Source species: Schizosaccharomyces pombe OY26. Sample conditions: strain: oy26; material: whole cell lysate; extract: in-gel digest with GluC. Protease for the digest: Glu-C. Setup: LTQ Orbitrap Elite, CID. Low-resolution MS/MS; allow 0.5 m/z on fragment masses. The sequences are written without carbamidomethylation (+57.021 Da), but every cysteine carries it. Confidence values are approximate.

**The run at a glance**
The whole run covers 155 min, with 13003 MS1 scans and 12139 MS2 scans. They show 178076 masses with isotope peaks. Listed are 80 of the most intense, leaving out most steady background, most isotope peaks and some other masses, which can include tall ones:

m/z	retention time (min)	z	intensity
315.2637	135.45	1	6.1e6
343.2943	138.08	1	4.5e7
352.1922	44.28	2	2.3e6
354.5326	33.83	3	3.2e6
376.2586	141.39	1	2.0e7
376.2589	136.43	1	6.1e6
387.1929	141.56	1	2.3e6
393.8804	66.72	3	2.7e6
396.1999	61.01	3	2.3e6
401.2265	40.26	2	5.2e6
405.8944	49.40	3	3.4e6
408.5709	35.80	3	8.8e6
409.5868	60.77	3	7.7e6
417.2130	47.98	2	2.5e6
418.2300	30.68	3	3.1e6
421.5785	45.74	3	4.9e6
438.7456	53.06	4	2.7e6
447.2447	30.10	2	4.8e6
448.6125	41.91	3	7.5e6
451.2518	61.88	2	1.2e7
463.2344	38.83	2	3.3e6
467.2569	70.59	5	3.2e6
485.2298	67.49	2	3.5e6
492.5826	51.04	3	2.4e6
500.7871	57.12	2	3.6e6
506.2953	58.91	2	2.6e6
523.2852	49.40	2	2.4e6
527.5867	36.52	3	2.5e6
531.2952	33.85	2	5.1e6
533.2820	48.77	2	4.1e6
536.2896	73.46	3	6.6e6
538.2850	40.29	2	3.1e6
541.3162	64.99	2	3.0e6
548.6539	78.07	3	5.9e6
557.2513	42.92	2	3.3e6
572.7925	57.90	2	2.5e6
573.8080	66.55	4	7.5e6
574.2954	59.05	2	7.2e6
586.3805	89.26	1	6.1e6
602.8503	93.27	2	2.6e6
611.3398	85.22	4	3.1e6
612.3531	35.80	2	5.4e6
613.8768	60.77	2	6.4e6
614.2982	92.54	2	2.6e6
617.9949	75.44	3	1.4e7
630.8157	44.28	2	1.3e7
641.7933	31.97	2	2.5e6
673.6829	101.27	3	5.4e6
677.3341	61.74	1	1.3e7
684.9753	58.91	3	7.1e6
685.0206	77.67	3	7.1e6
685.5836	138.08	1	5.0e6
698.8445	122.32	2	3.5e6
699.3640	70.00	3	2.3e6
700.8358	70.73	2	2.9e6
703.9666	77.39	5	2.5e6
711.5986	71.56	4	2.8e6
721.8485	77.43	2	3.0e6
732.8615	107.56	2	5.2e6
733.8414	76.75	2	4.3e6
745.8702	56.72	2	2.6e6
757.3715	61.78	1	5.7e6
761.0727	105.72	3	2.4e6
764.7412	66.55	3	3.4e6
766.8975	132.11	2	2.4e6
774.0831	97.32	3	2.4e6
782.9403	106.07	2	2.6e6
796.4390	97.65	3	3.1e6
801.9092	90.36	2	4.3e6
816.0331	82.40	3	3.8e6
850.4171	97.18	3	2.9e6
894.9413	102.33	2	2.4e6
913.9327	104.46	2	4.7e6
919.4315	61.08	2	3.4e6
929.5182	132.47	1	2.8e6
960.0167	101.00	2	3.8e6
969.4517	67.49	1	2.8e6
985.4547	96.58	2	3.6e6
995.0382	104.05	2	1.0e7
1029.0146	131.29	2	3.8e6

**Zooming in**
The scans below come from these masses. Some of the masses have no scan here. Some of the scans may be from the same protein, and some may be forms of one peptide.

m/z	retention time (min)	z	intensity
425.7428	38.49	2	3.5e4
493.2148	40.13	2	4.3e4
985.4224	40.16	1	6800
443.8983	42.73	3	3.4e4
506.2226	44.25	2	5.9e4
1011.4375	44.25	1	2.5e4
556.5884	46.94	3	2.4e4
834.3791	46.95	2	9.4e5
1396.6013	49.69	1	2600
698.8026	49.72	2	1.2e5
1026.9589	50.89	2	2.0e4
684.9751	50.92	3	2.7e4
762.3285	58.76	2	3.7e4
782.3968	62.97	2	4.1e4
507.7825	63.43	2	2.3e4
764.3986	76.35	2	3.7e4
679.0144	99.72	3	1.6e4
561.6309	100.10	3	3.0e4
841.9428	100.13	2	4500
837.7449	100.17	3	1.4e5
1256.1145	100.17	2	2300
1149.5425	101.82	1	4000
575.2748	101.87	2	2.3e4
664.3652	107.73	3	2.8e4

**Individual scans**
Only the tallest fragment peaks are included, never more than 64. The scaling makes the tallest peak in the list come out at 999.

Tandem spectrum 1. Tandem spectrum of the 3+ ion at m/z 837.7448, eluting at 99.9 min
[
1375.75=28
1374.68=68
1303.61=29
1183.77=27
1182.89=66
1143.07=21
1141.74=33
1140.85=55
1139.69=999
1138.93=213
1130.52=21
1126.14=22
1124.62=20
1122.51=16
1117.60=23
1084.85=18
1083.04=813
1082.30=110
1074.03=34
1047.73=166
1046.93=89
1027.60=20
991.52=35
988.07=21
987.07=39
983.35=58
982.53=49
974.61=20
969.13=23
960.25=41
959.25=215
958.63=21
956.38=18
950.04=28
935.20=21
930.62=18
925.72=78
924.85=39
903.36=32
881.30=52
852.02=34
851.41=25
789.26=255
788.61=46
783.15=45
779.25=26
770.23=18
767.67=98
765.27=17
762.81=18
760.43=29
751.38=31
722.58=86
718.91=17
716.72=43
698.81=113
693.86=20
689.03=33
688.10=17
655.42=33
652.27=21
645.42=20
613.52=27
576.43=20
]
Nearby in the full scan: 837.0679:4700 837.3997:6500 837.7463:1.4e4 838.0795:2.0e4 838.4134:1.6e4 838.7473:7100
Candidate peptides:
1. ILNSPDRACYLAKQAFDEAISE: 0.90
Marked peaks: 881.30: y8, 1143.07: y20²⁺, 1303.61: b11, 1374.68: b12 +A, 851.41: b15²⁺ +KQA, 982.53: b17²⁺ +FD, 1046.93: b18²⁺ +E, 698.81: b18³⁺, 1082.30: b19²⁺ +A, 1138.93: b20²⁺ +I, 991.52: y9-H2O, 1375.75: b12 M+1

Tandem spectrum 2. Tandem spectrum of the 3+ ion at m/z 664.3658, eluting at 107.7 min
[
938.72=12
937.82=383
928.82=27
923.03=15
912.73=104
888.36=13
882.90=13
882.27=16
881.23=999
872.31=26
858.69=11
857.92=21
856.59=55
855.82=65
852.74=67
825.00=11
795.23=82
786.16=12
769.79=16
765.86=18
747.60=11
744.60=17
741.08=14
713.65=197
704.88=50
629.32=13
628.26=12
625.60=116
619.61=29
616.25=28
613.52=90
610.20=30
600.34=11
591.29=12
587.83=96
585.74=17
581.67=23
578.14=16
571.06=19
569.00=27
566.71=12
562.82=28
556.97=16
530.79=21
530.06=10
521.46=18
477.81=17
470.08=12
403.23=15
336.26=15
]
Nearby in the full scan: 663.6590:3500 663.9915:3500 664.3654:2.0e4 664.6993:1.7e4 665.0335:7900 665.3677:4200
Candidate peptides:
1. GSKRDPTIVSALSLYDGLV: 0.99
Marked peaks: 613.52: b12²⁺, 713.65: b14²⁺ +SL, 795.23: b15²⁺ +Y, 852.74: b16²⁺ +D, 881.23: b17²⁺ +G, 587.83: b17³⁺, 937.82: b18²⁺ +L, 625.60: b18³⁺

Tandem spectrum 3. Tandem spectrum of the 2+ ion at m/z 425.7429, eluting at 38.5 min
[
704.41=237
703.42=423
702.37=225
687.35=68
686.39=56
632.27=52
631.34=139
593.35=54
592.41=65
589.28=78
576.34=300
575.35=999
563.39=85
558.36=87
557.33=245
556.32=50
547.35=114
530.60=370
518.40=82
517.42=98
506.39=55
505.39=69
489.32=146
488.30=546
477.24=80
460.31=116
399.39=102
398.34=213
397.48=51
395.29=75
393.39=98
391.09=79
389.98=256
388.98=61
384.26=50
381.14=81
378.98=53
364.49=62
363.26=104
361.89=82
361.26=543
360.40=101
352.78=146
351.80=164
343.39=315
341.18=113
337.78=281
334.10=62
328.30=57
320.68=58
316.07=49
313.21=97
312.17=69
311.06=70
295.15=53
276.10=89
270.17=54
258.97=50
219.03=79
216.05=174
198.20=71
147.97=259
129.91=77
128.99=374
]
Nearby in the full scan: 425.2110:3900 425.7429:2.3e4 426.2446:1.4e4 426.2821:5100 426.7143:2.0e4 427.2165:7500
Candidate peptides:
1. RLAFSKE: 0.99
Marked peaks: 147.97: y1 +E, 276.10: y2 +K, 363.26: y3 +S, 270.17: b2 +RL, 341.18: b3 +A, 488.30: b4 +F, 575.35: b5 +S, 703.42: b6 +K, 557.33: b5-H2O, 686.39: b6-NH3, 128.99: a1, 313.21: a3, 460.31: a4, 547.35: a5, 489.32: b4 M+1, 558.36: b5-H2O M+1, 576.34: b5 M+1, 704.41: b6 M+1

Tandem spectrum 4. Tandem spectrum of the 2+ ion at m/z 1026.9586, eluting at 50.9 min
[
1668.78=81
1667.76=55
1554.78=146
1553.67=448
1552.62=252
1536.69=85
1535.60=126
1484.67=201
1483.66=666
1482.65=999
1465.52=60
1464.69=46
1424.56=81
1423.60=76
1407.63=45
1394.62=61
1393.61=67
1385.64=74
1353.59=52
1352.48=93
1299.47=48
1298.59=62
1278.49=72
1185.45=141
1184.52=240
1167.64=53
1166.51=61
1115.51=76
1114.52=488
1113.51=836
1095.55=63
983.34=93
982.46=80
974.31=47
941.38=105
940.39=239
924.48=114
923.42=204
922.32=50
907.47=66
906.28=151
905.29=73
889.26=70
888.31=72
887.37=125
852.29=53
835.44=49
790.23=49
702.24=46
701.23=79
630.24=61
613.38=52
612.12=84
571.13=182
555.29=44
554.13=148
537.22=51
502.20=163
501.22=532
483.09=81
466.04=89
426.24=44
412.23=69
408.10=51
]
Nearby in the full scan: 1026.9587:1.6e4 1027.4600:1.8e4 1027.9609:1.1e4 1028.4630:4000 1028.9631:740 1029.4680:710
Candidate peptides:
1. GAQENAPSNAPEGEAEPKADA: 0.99
Marked peaks: 501.22: y5, 630.24: y6 +E, 701.23: y7 +A, 887.37: y9 +GE, 1113.51: y11 +PE, 1184.52: y12 +A, 1298.59: y13 +N, 1385.64: y14 +S, 1482.65: y15 +P, 1553.67: y16 +A, 1667.76: y17 +N, 571.13: b6, 940.39: b10, 1352.48: b14, 1423.60: b15 +A, 1552.62: b16 +E, 982.46: b20²⁺, 613.38: y6-NH3, 1095.55: y11-H2O, 1464.69: y15-H2O, 1465.52: y15-NH3, 483.09: b5-NH3, 554.13: b6-NH3, 852.29: b9-NH3, 922.32: b10-H2O, 923.42: b10-NH3, 1535.60: b16-NH3, 502.20: y5 M+1, 555.29: b6-NH3 M+1, 702.24: y7 M+1, 888.31: y9 M+1, 924.48: b10-NH3 M+1, 941.38: b10 M+1, 1114.52: y11 M+1, 1185.45: y12 M+1, 1299.47: y13 M+1, 1353.59: b14 M+1, 1424.56: b15 M+1, 1483.66: y15 M+1, 1554.78: y16 M+1

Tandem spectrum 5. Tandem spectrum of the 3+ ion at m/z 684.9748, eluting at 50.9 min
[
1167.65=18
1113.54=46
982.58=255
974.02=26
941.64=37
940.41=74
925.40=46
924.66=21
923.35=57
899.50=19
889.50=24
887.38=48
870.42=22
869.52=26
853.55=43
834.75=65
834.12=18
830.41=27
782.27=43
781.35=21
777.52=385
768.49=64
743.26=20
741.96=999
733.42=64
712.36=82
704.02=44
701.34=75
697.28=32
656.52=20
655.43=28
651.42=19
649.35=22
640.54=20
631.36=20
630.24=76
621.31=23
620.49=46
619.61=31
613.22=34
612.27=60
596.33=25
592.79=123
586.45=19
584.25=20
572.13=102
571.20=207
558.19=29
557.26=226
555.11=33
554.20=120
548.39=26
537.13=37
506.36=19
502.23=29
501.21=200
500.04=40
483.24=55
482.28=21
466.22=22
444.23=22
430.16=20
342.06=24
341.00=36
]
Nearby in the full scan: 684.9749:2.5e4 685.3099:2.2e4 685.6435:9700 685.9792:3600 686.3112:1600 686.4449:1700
The same neutral mass as scan 4, in a different charge state and at about the same time. Recurring here: scan 4's b6, b10, b20²⁺, y5, y6, y7, y9 and y11.
Candidate peptides:
1. GAQENAPSNAPEGEAEPKADA: 0.99
Marked peaks: 501.21: y5, 630.24: y6 +E, 701.34: y7 +A, 830.41: y8 +E, 887.38: y9 +G, 444.23: y9²⁺, 1113.54: y11 +PE, 557.26: y11²⁺, 592.79: y12²⁺ +A, 741.96: y15²⁺ +PSN, 777.52: y16²⁺ +A, 571.20: b6, 940.41: b10, 712.36: b15²⁺, 889.50: b18²⁺ +EPK, 982.58: b20²⁺ +AD, 554.20: b6-NH3, 923.35: b10-NH3, 502.23: y5 M+1, 555.11: b6-NH3 M+1, 572.13: b6 M+1, 631.36: y6 M+1

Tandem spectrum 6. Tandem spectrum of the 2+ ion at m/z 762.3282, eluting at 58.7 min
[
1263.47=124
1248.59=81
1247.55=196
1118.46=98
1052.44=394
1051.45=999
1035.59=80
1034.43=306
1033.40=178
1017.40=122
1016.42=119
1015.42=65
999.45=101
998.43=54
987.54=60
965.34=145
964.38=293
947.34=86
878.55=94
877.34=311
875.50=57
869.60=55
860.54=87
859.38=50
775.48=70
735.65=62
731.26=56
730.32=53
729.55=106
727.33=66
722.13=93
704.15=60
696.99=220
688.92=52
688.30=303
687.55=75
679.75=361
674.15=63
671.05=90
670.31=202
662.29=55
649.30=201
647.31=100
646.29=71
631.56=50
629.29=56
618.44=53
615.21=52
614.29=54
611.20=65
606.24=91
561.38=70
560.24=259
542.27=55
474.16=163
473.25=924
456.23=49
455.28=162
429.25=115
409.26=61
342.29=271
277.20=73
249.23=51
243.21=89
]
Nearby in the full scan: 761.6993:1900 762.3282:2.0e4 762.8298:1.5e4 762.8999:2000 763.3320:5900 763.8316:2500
Candidate peptides:
1. FEEKDNNSSPDEL: 0.99
Marked peaks: 473.25: y4, 560.24: y5 +S, 647.31: y6 +S, 875.50: y8 +NN, 1118.46: y10 +KD, 1247.55: y11 +E, 688.92: y12²⁺ +E, 277.20: b2 +FE, 649.30: b5 +EKD, 877.34: b7 +NN, 964.38: b8 +S, 1051.45: b9 +S, 1263.47: b11 +PD, 696.99: b12²⁺ +E, 243.21: y2-H2O, 455.28: y4-H2O, 542.27: y5-H2O, 629.29: y6-H2O, 859.38: b7-H2O, 947.34: b8-NH3, 1033.40: b9-H2O, 1034.43: b9-NH3, 249.23: a2, 474.16: y4 M+1, 561.38: y5 M+1, 965.34: b8 M+1, 1035.59: b9-NH3 M+1, 1052.44: b9 M+1, 1248.59: y11 M+1

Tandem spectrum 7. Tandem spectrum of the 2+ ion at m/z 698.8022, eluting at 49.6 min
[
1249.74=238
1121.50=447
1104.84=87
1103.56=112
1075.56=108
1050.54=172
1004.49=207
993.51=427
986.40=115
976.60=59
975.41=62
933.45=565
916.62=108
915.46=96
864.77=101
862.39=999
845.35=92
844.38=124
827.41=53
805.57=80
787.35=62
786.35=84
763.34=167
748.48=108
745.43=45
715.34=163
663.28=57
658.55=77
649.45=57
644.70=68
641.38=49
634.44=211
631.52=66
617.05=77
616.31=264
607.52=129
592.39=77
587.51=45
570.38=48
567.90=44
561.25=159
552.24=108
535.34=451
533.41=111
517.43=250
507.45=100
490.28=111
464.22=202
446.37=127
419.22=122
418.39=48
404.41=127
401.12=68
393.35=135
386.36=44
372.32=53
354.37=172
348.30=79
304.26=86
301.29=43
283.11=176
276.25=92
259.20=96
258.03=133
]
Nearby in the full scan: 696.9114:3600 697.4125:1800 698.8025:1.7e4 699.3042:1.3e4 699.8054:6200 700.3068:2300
Candidate peptides:
1. YSAAAAGGNTEGAQE: 0.99
Marked peaks: 276.25: y2 +QE, 404.41: y4 +GA, 533.41: y5 +E, 634.44: y6 +T, 748.48: y7 +N, 805.57: y8 +G, 862.39: y9 +G, 933.45: y10 +A, 1004.49: y11 +A, 1075.56: y12 +A, 393.35: b4, 464.22: b5 +A, 535.34: b6 +A, 592.39: b7 +G, 649.45: b8 +G, 763.34: b9 +N, 993.51: b11 +TE, 1050.54: b12 +G, 1121.50: b13 +A, 1249.74: b14 +Q, 386.36: y4-H2O, 616.31: y6-H2O, 844.38: y9-H2O, 915.46: y10-H2O, 986.40: y11-H2O, 304.26: b3-H2O, 446.37: b5-H2O, 517.43: b6-H2O, 631.52: b8-H2O, 745.43: b9-H2O, 975.41: b11-H2O, 1103.56: b13-H2O, 507.45: a6

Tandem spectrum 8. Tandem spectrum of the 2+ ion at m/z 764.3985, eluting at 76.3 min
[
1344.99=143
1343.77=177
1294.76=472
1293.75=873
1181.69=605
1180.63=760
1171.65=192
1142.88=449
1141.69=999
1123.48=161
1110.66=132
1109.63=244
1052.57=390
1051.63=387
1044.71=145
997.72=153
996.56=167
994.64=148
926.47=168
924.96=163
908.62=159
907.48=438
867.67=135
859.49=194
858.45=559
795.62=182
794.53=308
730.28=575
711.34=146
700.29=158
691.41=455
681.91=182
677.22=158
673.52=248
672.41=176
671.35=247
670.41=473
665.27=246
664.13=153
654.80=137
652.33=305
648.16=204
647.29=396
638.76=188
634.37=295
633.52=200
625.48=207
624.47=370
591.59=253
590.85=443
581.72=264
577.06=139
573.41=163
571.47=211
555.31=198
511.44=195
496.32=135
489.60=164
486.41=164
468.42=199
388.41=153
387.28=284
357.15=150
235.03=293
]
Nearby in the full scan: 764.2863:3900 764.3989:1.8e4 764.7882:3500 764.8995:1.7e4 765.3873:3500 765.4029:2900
Candidate peptides:
1. AISDPSVKGPVEISE: 0.99
Marked peaks: 235.03: y2 +SE, 673.52: y6, 730.28: y7 +G, 858.45: y8 +K, 1044.71: y10 +SV, 1141.69: y11 +P, 1343.77: y13 +SD, 387.28: b4, 670.41: b7 +PSV, 1051.63: b11, 1180.63: b12 +E, 590.85: b12²⁺, 1293.75: b13 +I, 652.33: b7-H2O, 571.47: y11²⁺ or b6, 671.35: b7 M+1, 859.49: y8 M+1, 1142.88: y11 M+1, 1181.69: b12 M+1, 1294.76: b13 M+1

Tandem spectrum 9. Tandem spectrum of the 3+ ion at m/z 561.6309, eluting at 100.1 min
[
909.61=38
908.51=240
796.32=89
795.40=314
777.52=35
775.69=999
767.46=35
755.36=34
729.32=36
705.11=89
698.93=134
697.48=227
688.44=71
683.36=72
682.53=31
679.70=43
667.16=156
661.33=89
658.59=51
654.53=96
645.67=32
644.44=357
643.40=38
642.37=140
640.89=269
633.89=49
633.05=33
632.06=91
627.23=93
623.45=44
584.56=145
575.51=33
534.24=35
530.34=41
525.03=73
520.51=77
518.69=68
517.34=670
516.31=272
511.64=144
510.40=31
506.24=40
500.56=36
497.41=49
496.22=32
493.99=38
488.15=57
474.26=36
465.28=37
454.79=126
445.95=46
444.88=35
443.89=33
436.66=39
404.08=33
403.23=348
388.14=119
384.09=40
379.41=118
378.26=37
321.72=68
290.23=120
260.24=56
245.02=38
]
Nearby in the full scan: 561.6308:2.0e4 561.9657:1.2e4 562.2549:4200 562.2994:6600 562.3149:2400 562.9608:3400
Candidate peptides:
1. SYKDSTLIMQLLRD: 0.99
Marked peaks: 290.23: y2 +RD, 403.23: y3 +L, 516.31: y4 +L, 644.44: y5 +Q, 444.88: y7²⁺ +IM, 795.40: b7, 908.51: b8 +I, 454.79: b8²⁺, 584.56: b10²⁺ +MQ, 640.89: b11²⁺ +L, 697.48: b12²⁺ +L, 775.69: b13²⁺ +R, 517.34: b13³⁺, 632.06: b11-H2O²⁺, 404.08: y3 M+1, 796.32: b7 M+1, 909.61: b8 M+1

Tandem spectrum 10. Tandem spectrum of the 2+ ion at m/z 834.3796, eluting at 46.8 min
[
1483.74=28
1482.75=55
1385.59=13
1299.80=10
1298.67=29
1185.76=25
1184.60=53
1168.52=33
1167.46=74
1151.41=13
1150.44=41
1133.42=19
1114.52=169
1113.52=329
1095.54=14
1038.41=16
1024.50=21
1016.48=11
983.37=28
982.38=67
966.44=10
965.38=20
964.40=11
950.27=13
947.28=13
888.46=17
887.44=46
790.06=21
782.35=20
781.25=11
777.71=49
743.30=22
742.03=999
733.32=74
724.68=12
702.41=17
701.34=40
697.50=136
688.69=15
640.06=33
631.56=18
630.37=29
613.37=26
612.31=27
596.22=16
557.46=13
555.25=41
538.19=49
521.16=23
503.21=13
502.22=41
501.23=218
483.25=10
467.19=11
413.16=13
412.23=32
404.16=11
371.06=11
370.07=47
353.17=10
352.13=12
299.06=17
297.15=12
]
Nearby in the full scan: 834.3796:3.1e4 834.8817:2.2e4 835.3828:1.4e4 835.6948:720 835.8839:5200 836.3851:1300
Compared with scan 5, this peptide measures about 385.16 Da lighter. The peaks in common include scan 5's y5, y6, y7, y9, y11 and y15²⁺. Moved by the same mass: scan 5's b10 to 555.25 (b6 here).
Candidate peptides:
1. NAPSNAPEGEAEPKADA: 0.99
Marked peaks: 501.23: y5, 630.37: y6 +E, 701.34: y7 +A, 887.44: y9 +GE, 1113.52: y11 +PE, 1184.60: y12 +A, 1298.67: y13 +N, 1482.75: y15 +PS, 742.03: y15²⁺, 370.07: b4, 555.25: b6 +NA, 1167.46: b12, 612.31: y6-H2O, 538.19: b6-NH3, 1150.44: b12-NH3, 371.06: b4 M+1, 502.22: y5 M+1, 702.41: y7 M+1, 888.46: y9 M+1, 1114.52: y11 M+1, 1151.41: b12-NH3 M+1, 1168.52: b12 M+1, 1185.76: y12 M+1, 1299.80: y13 M+1, 1483.74: y15 M+1

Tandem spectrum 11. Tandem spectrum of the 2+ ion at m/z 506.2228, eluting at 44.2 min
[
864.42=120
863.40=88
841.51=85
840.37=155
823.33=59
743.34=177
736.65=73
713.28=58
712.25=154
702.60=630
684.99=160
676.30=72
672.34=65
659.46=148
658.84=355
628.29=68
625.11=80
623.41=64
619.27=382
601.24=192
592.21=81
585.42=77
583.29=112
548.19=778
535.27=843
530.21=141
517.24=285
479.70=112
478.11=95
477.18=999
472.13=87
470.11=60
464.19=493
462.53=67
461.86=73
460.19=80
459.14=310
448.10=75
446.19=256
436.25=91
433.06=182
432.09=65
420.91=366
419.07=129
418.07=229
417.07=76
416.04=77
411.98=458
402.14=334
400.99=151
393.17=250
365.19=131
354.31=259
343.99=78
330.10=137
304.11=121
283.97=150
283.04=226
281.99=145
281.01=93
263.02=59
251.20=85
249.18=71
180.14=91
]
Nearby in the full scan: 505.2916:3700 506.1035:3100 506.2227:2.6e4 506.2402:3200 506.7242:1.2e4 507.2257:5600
Compared with scan 7, this peptide measures about 385.16 Da lighter. Shared peaks include scan 7's b4, b5, b6 and b7. Shifted by that mass: scan 7's b14 to 864.42 (b10 here), y6 to 249.18 (y2 here), y9 to 477.18 (y5 here), y10 to 548.19 (y6 here), y11 to 619.27 (y7 here).
Candidate peptides:
1. YSAAAAGGNTE: 0.99
Marked peaks: 249.18: y2 +TE, 477.18: y5 +GGN, 548.19: y6 +A, 619.27: y7 +A, 251.20: b2 +YS, 393.17: b4 +AA, 464.19: b5 +A, 535.27: b6 +A, 592.21: b7 +G, 864.42: b10 +GNT, 402.14: y4-H2O, 530.21: y6-H2O, 601.24: y7-H2O, 672.34: y8-H2O, 743.34: y9-H2O, 304.11: b3-H2O, 446.19: b5-H2O, 517.24: b6-H2O, 365.19: a4, 436.25: a5, 478.11: y5 M+1

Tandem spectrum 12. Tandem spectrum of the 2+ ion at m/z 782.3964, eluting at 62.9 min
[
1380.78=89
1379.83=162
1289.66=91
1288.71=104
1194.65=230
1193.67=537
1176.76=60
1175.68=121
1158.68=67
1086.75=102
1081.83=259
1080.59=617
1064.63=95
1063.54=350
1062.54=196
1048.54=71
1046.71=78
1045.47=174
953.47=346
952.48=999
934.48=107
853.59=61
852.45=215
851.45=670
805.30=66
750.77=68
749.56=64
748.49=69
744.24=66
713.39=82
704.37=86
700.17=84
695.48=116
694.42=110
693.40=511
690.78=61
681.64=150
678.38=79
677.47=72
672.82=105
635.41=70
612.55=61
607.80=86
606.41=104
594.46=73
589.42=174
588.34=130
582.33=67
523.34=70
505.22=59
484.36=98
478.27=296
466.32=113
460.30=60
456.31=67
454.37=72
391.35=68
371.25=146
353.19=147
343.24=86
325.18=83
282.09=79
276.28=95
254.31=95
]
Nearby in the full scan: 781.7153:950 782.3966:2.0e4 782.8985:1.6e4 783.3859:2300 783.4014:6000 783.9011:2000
Candidate peptides:
1. IASVLQTASSQSDKE: 0.99
Marked peaks: 276.28: y2 +KE, 391.35: y3 +D, 478.27: y4 +S, 606.41: y5 +Q, 693.40: y6 +S, 851.45: y8 +AS, 952.48: y9 +T, 1080.59: y10 +Q, 1193.67: y11 +L, 1379.83: y13 +SV, 371.25: b4, 484.36: b5 +L, 612.55: b6 +Q, 713.39: b7 +T, 1086.75: b11, 1288.71: b13 +SD, 460.30: y4-H2O, 589.42: y5-NH3, 934.48: y9-H2O, 1062.54: y10-H2O, 1063.54: y10-NH3, 1175.68: y11-H2O, 681.64: y13-H2O²⁺, 254.31: b3-H2O, 353.19: b4-H2O, 466.32: b5-H2O, 594.46: b6-H2O, 695.48: b7-H2O, 343.24: a4, 456.31: a5, 588.34: y5-H2O or y11-H2O²⁺, 694.42: y6 M+1, 852.45: y8 M+1, 953.47: y9 M+1, 1064.63: y10-NH3 M+1, 1176.76: y11-H2O M+1, 1194.65: y11 M+1, 1289.66: b13 M+1, 1380.78: y13 M+1

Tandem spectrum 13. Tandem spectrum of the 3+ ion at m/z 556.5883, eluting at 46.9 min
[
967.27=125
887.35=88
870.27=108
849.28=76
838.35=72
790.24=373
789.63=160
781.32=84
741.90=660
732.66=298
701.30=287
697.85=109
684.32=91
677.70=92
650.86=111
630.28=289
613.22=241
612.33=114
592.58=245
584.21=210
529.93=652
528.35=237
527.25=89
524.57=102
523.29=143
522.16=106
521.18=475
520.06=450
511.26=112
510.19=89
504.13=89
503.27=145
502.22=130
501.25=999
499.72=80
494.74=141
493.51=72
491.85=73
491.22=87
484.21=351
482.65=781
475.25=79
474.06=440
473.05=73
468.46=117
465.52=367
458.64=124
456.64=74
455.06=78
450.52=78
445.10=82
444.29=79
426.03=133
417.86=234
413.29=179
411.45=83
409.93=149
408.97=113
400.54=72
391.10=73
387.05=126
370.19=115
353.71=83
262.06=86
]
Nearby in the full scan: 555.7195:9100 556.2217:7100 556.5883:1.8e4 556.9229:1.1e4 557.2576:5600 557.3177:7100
Same neutral mass as scan 10, at another charge and at about the same time. Recurring here: scan 10's b4, y5, y6, y7, y9 and y15²⁺.
Candidate peptides:
1. NAPSNAPEGEAEPKADA: 0.99
Marked peaks: 501.25: y5, 630.28: y6 +E, 701.30: y7 +A, 887.35: y9 +GE, 444.29: y9²⁺, 741.90: y15²⁺, 370.19: b4, 781.32: b8, 391.10: b8²⁺, 838.35: b9 +G, 967.27: b10 +E, 520.06: b11²⁺ +A, 790.24: b16²⁺, 612.33: y6-H2O, 613.22: y6-NH3, 499.72: y10-H2O²⁺, 484.21: b5 or b10²⁺, 684.32: y7-NH3 or y14-H2O²⁺, 502.22: y5 M+1

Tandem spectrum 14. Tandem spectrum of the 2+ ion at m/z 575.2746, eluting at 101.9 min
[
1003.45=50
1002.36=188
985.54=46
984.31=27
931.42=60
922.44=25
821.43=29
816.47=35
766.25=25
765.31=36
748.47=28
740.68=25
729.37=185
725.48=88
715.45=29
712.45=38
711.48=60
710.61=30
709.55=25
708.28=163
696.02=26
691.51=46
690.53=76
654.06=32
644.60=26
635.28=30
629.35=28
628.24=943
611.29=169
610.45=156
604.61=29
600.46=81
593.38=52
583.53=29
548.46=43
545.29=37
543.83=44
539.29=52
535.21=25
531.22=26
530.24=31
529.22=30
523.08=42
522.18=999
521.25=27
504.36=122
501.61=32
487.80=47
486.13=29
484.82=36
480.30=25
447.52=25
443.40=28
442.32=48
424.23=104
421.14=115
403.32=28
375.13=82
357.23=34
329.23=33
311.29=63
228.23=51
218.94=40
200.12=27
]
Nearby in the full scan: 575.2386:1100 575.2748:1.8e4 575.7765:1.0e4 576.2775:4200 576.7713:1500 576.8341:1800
Candidate peptides:
1. NLTLWTSDAE: 0.99
Marked peaks: 421.14: y4, 522.18: y5 +T, 708.28: y6 +W, 821.43: y7 +L, 922.44: y8 +T, 228.23: b2 +NL, 329.23: b3 +T, 442.32: b4 +L, 628.24: b5 +W, 729.37: b6 +T, 816.47: b7 +S, 931.42: b8 +D, 1002.36: b9 +A, 424.23: b4-H2O, 610.45: b5-H2O, 611.29: b5-NH3, 200.12: a2, 523.08: y5 M+1, 629.35: b5 M+1, 1003.45: b9 M+1

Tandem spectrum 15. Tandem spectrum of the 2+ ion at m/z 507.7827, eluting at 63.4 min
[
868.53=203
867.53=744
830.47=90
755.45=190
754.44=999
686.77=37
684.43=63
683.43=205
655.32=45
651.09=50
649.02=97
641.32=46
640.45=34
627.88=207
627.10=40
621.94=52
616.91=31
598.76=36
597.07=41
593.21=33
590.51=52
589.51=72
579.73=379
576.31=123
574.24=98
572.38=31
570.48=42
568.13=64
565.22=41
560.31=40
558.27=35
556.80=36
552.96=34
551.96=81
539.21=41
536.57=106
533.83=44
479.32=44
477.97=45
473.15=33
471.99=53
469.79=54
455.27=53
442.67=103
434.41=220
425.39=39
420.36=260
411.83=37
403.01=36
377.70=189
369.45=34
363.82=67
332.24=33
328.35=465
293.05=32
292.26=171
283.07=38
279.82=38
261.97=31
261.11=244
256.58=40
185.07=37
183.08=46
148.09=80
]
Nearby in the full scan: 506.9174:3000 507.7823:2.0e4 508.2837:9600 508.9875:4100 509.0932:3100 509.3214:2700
Candidate peptides:
1. AINRDLAIE: 0.99
Marked peaks: 148.09: y1 +E, 261.11: y2 +I, 332.24: y3 +A, 560.31: y5 +DL, 830.47: y7 +NR, 185.07: b2 +AI, 455.27: b4 +NR, 683.43: b6 +DL, 754.44: b7 +A, 377.70: b7²⁺, 867.53: b8 +I, 434.41: b8²⁺, 684.43: b6 M+1, 755.45: b7 M+1, 868.53: b8 M+1

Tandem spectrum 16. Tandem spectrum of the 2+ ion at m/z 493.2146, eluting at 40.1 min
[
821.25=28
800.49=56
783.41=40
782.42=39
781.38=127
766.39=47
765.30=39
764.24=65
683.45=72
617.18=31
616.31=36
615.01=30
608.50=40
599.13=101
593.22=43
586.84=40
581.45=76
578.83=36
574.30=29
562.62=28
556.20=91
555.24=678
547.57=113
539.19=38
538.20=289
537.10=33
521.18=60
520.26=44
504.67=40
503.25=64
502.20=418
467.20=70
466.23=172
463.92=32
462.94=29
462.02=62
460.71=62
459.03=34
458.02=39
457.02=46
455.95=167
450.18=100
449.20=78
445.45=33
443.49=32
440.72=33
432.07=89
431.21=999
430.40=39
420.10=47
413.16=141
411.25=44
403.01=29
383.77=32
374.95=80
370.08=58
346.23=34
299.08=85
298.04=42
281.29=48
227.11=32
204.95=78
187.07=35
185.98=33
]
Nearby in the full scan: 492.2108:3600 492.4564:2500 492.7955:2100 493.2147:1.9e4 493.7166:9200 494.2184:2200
Against scan 10, the neutral mass is about 682.33 Da lighter. The peaks in common include that scan's b4 and b6. Moved by the same mass: that scan's y11 to 431.21 (y4 here), y12 to 502.20 (y5 here), y13 to 616.31 (y6 here).
Candidate peptides:
1. NAPSNAPEGE: 0.99
Marked peaks: 431.21: y4, 502.20: y5 +A, 616.31: y6 +N, 185.98: b2 +NA, 370.08: b4 +PS, 555.24: b6 +NA, 781.38: b8 +PE, 187.07: y2-H2O, 413.16: y4-H2O, 599.13: y6-NH3, 466.23: b5-H2O, 538.20: b6-NH3, 432.07: y4 M+1, 503.25: y5 M+1, 539.19: b6-NH3 M+1, 556.20: b6 M+1

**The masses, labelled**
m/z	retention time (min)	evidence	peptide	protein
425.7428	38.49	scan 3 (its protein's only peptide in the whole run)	RLAFSKE	mde7 (or a close relative) (rests on one peptide)
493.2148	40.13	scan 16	NAPSNAPEGE	rad24
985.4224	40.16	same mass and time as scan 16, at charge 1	NAPSNAPEGE	rad24
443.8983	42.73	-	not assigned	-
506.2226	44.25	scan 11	YSAAAAGGNTE	rad24
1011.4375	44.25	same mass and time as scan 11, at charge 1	YSAAAAGGNTE	rad24
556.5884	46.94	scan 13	NAPSNAPEGEAEPKADA	rad24
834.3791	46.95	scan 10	NAPSNAPEGEAEPKADA	rad24
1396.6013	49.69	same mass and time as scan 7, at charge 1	YSAAAAGGNTEGAQE	rad24
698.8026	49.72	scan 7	YSAAAAGGNTEGAQE	rad24
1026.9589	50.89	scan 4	GAQENAPSNAPEGEAEPKADA	rad24
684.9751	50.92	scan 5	GAQENAPSNAPEGEAEPKADA	rad24
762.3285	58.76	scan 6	FEEKDNNSSPDEL	gpt1
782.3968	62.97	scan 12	IASVLQTASSQSDKE	gpt1
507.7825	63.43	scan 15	AINRDLAIE	coq11
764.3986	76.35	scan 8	AISDPSVKGPVEISE	coq11
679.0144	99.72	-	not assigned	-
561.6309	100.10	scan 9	SYKDSTLIMQLLRD	rad24 (or a close relative)
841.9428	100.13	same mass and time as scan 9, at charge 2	SYKDSTLIMQLLRD	rad24 (or a close relative)
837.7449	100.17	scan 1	ILNSPDRACYLAKQAFDEAISE	rad24
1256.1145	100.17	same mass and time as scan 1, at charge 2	ILNSPDRACYLAKQAFDEAISE	rad24
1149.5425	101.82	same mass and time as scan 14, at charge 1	NLTLWTSDAE	rad24 (or a close relative)
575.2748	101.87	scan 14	NLTLWTSDAE	rad24 (or a close relative)
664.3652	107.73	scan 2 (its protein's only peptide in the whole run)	GSKRDPTIVSALSLYDGLV	ncs1 (rests on one peptide)

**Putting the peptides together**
- Scans 1, 4, 5, 7, 9, 10, 11, 13, 14 and 16: 8 peptides of Checkpoint signal transducer rad24 (rad24, P42656). These scans cover residues 186-207 and 215-270 of its 270 residues. 2 of the peptides could also come from a close relative.
- Scans 6 and 12: 2 peptides of UDP-glucose:glycoprotein glucosyltransferase (gpt1, Q09140). These scans cover residues 1421-1448 of its 1448 residues.
- Scans 8 and 15: 2 peptides of Ubiquinone biosynthesis protein coq11, mitochondrial (coq11, O74482). These scans cover residues 132-140 and 249-263 of its 276 residues.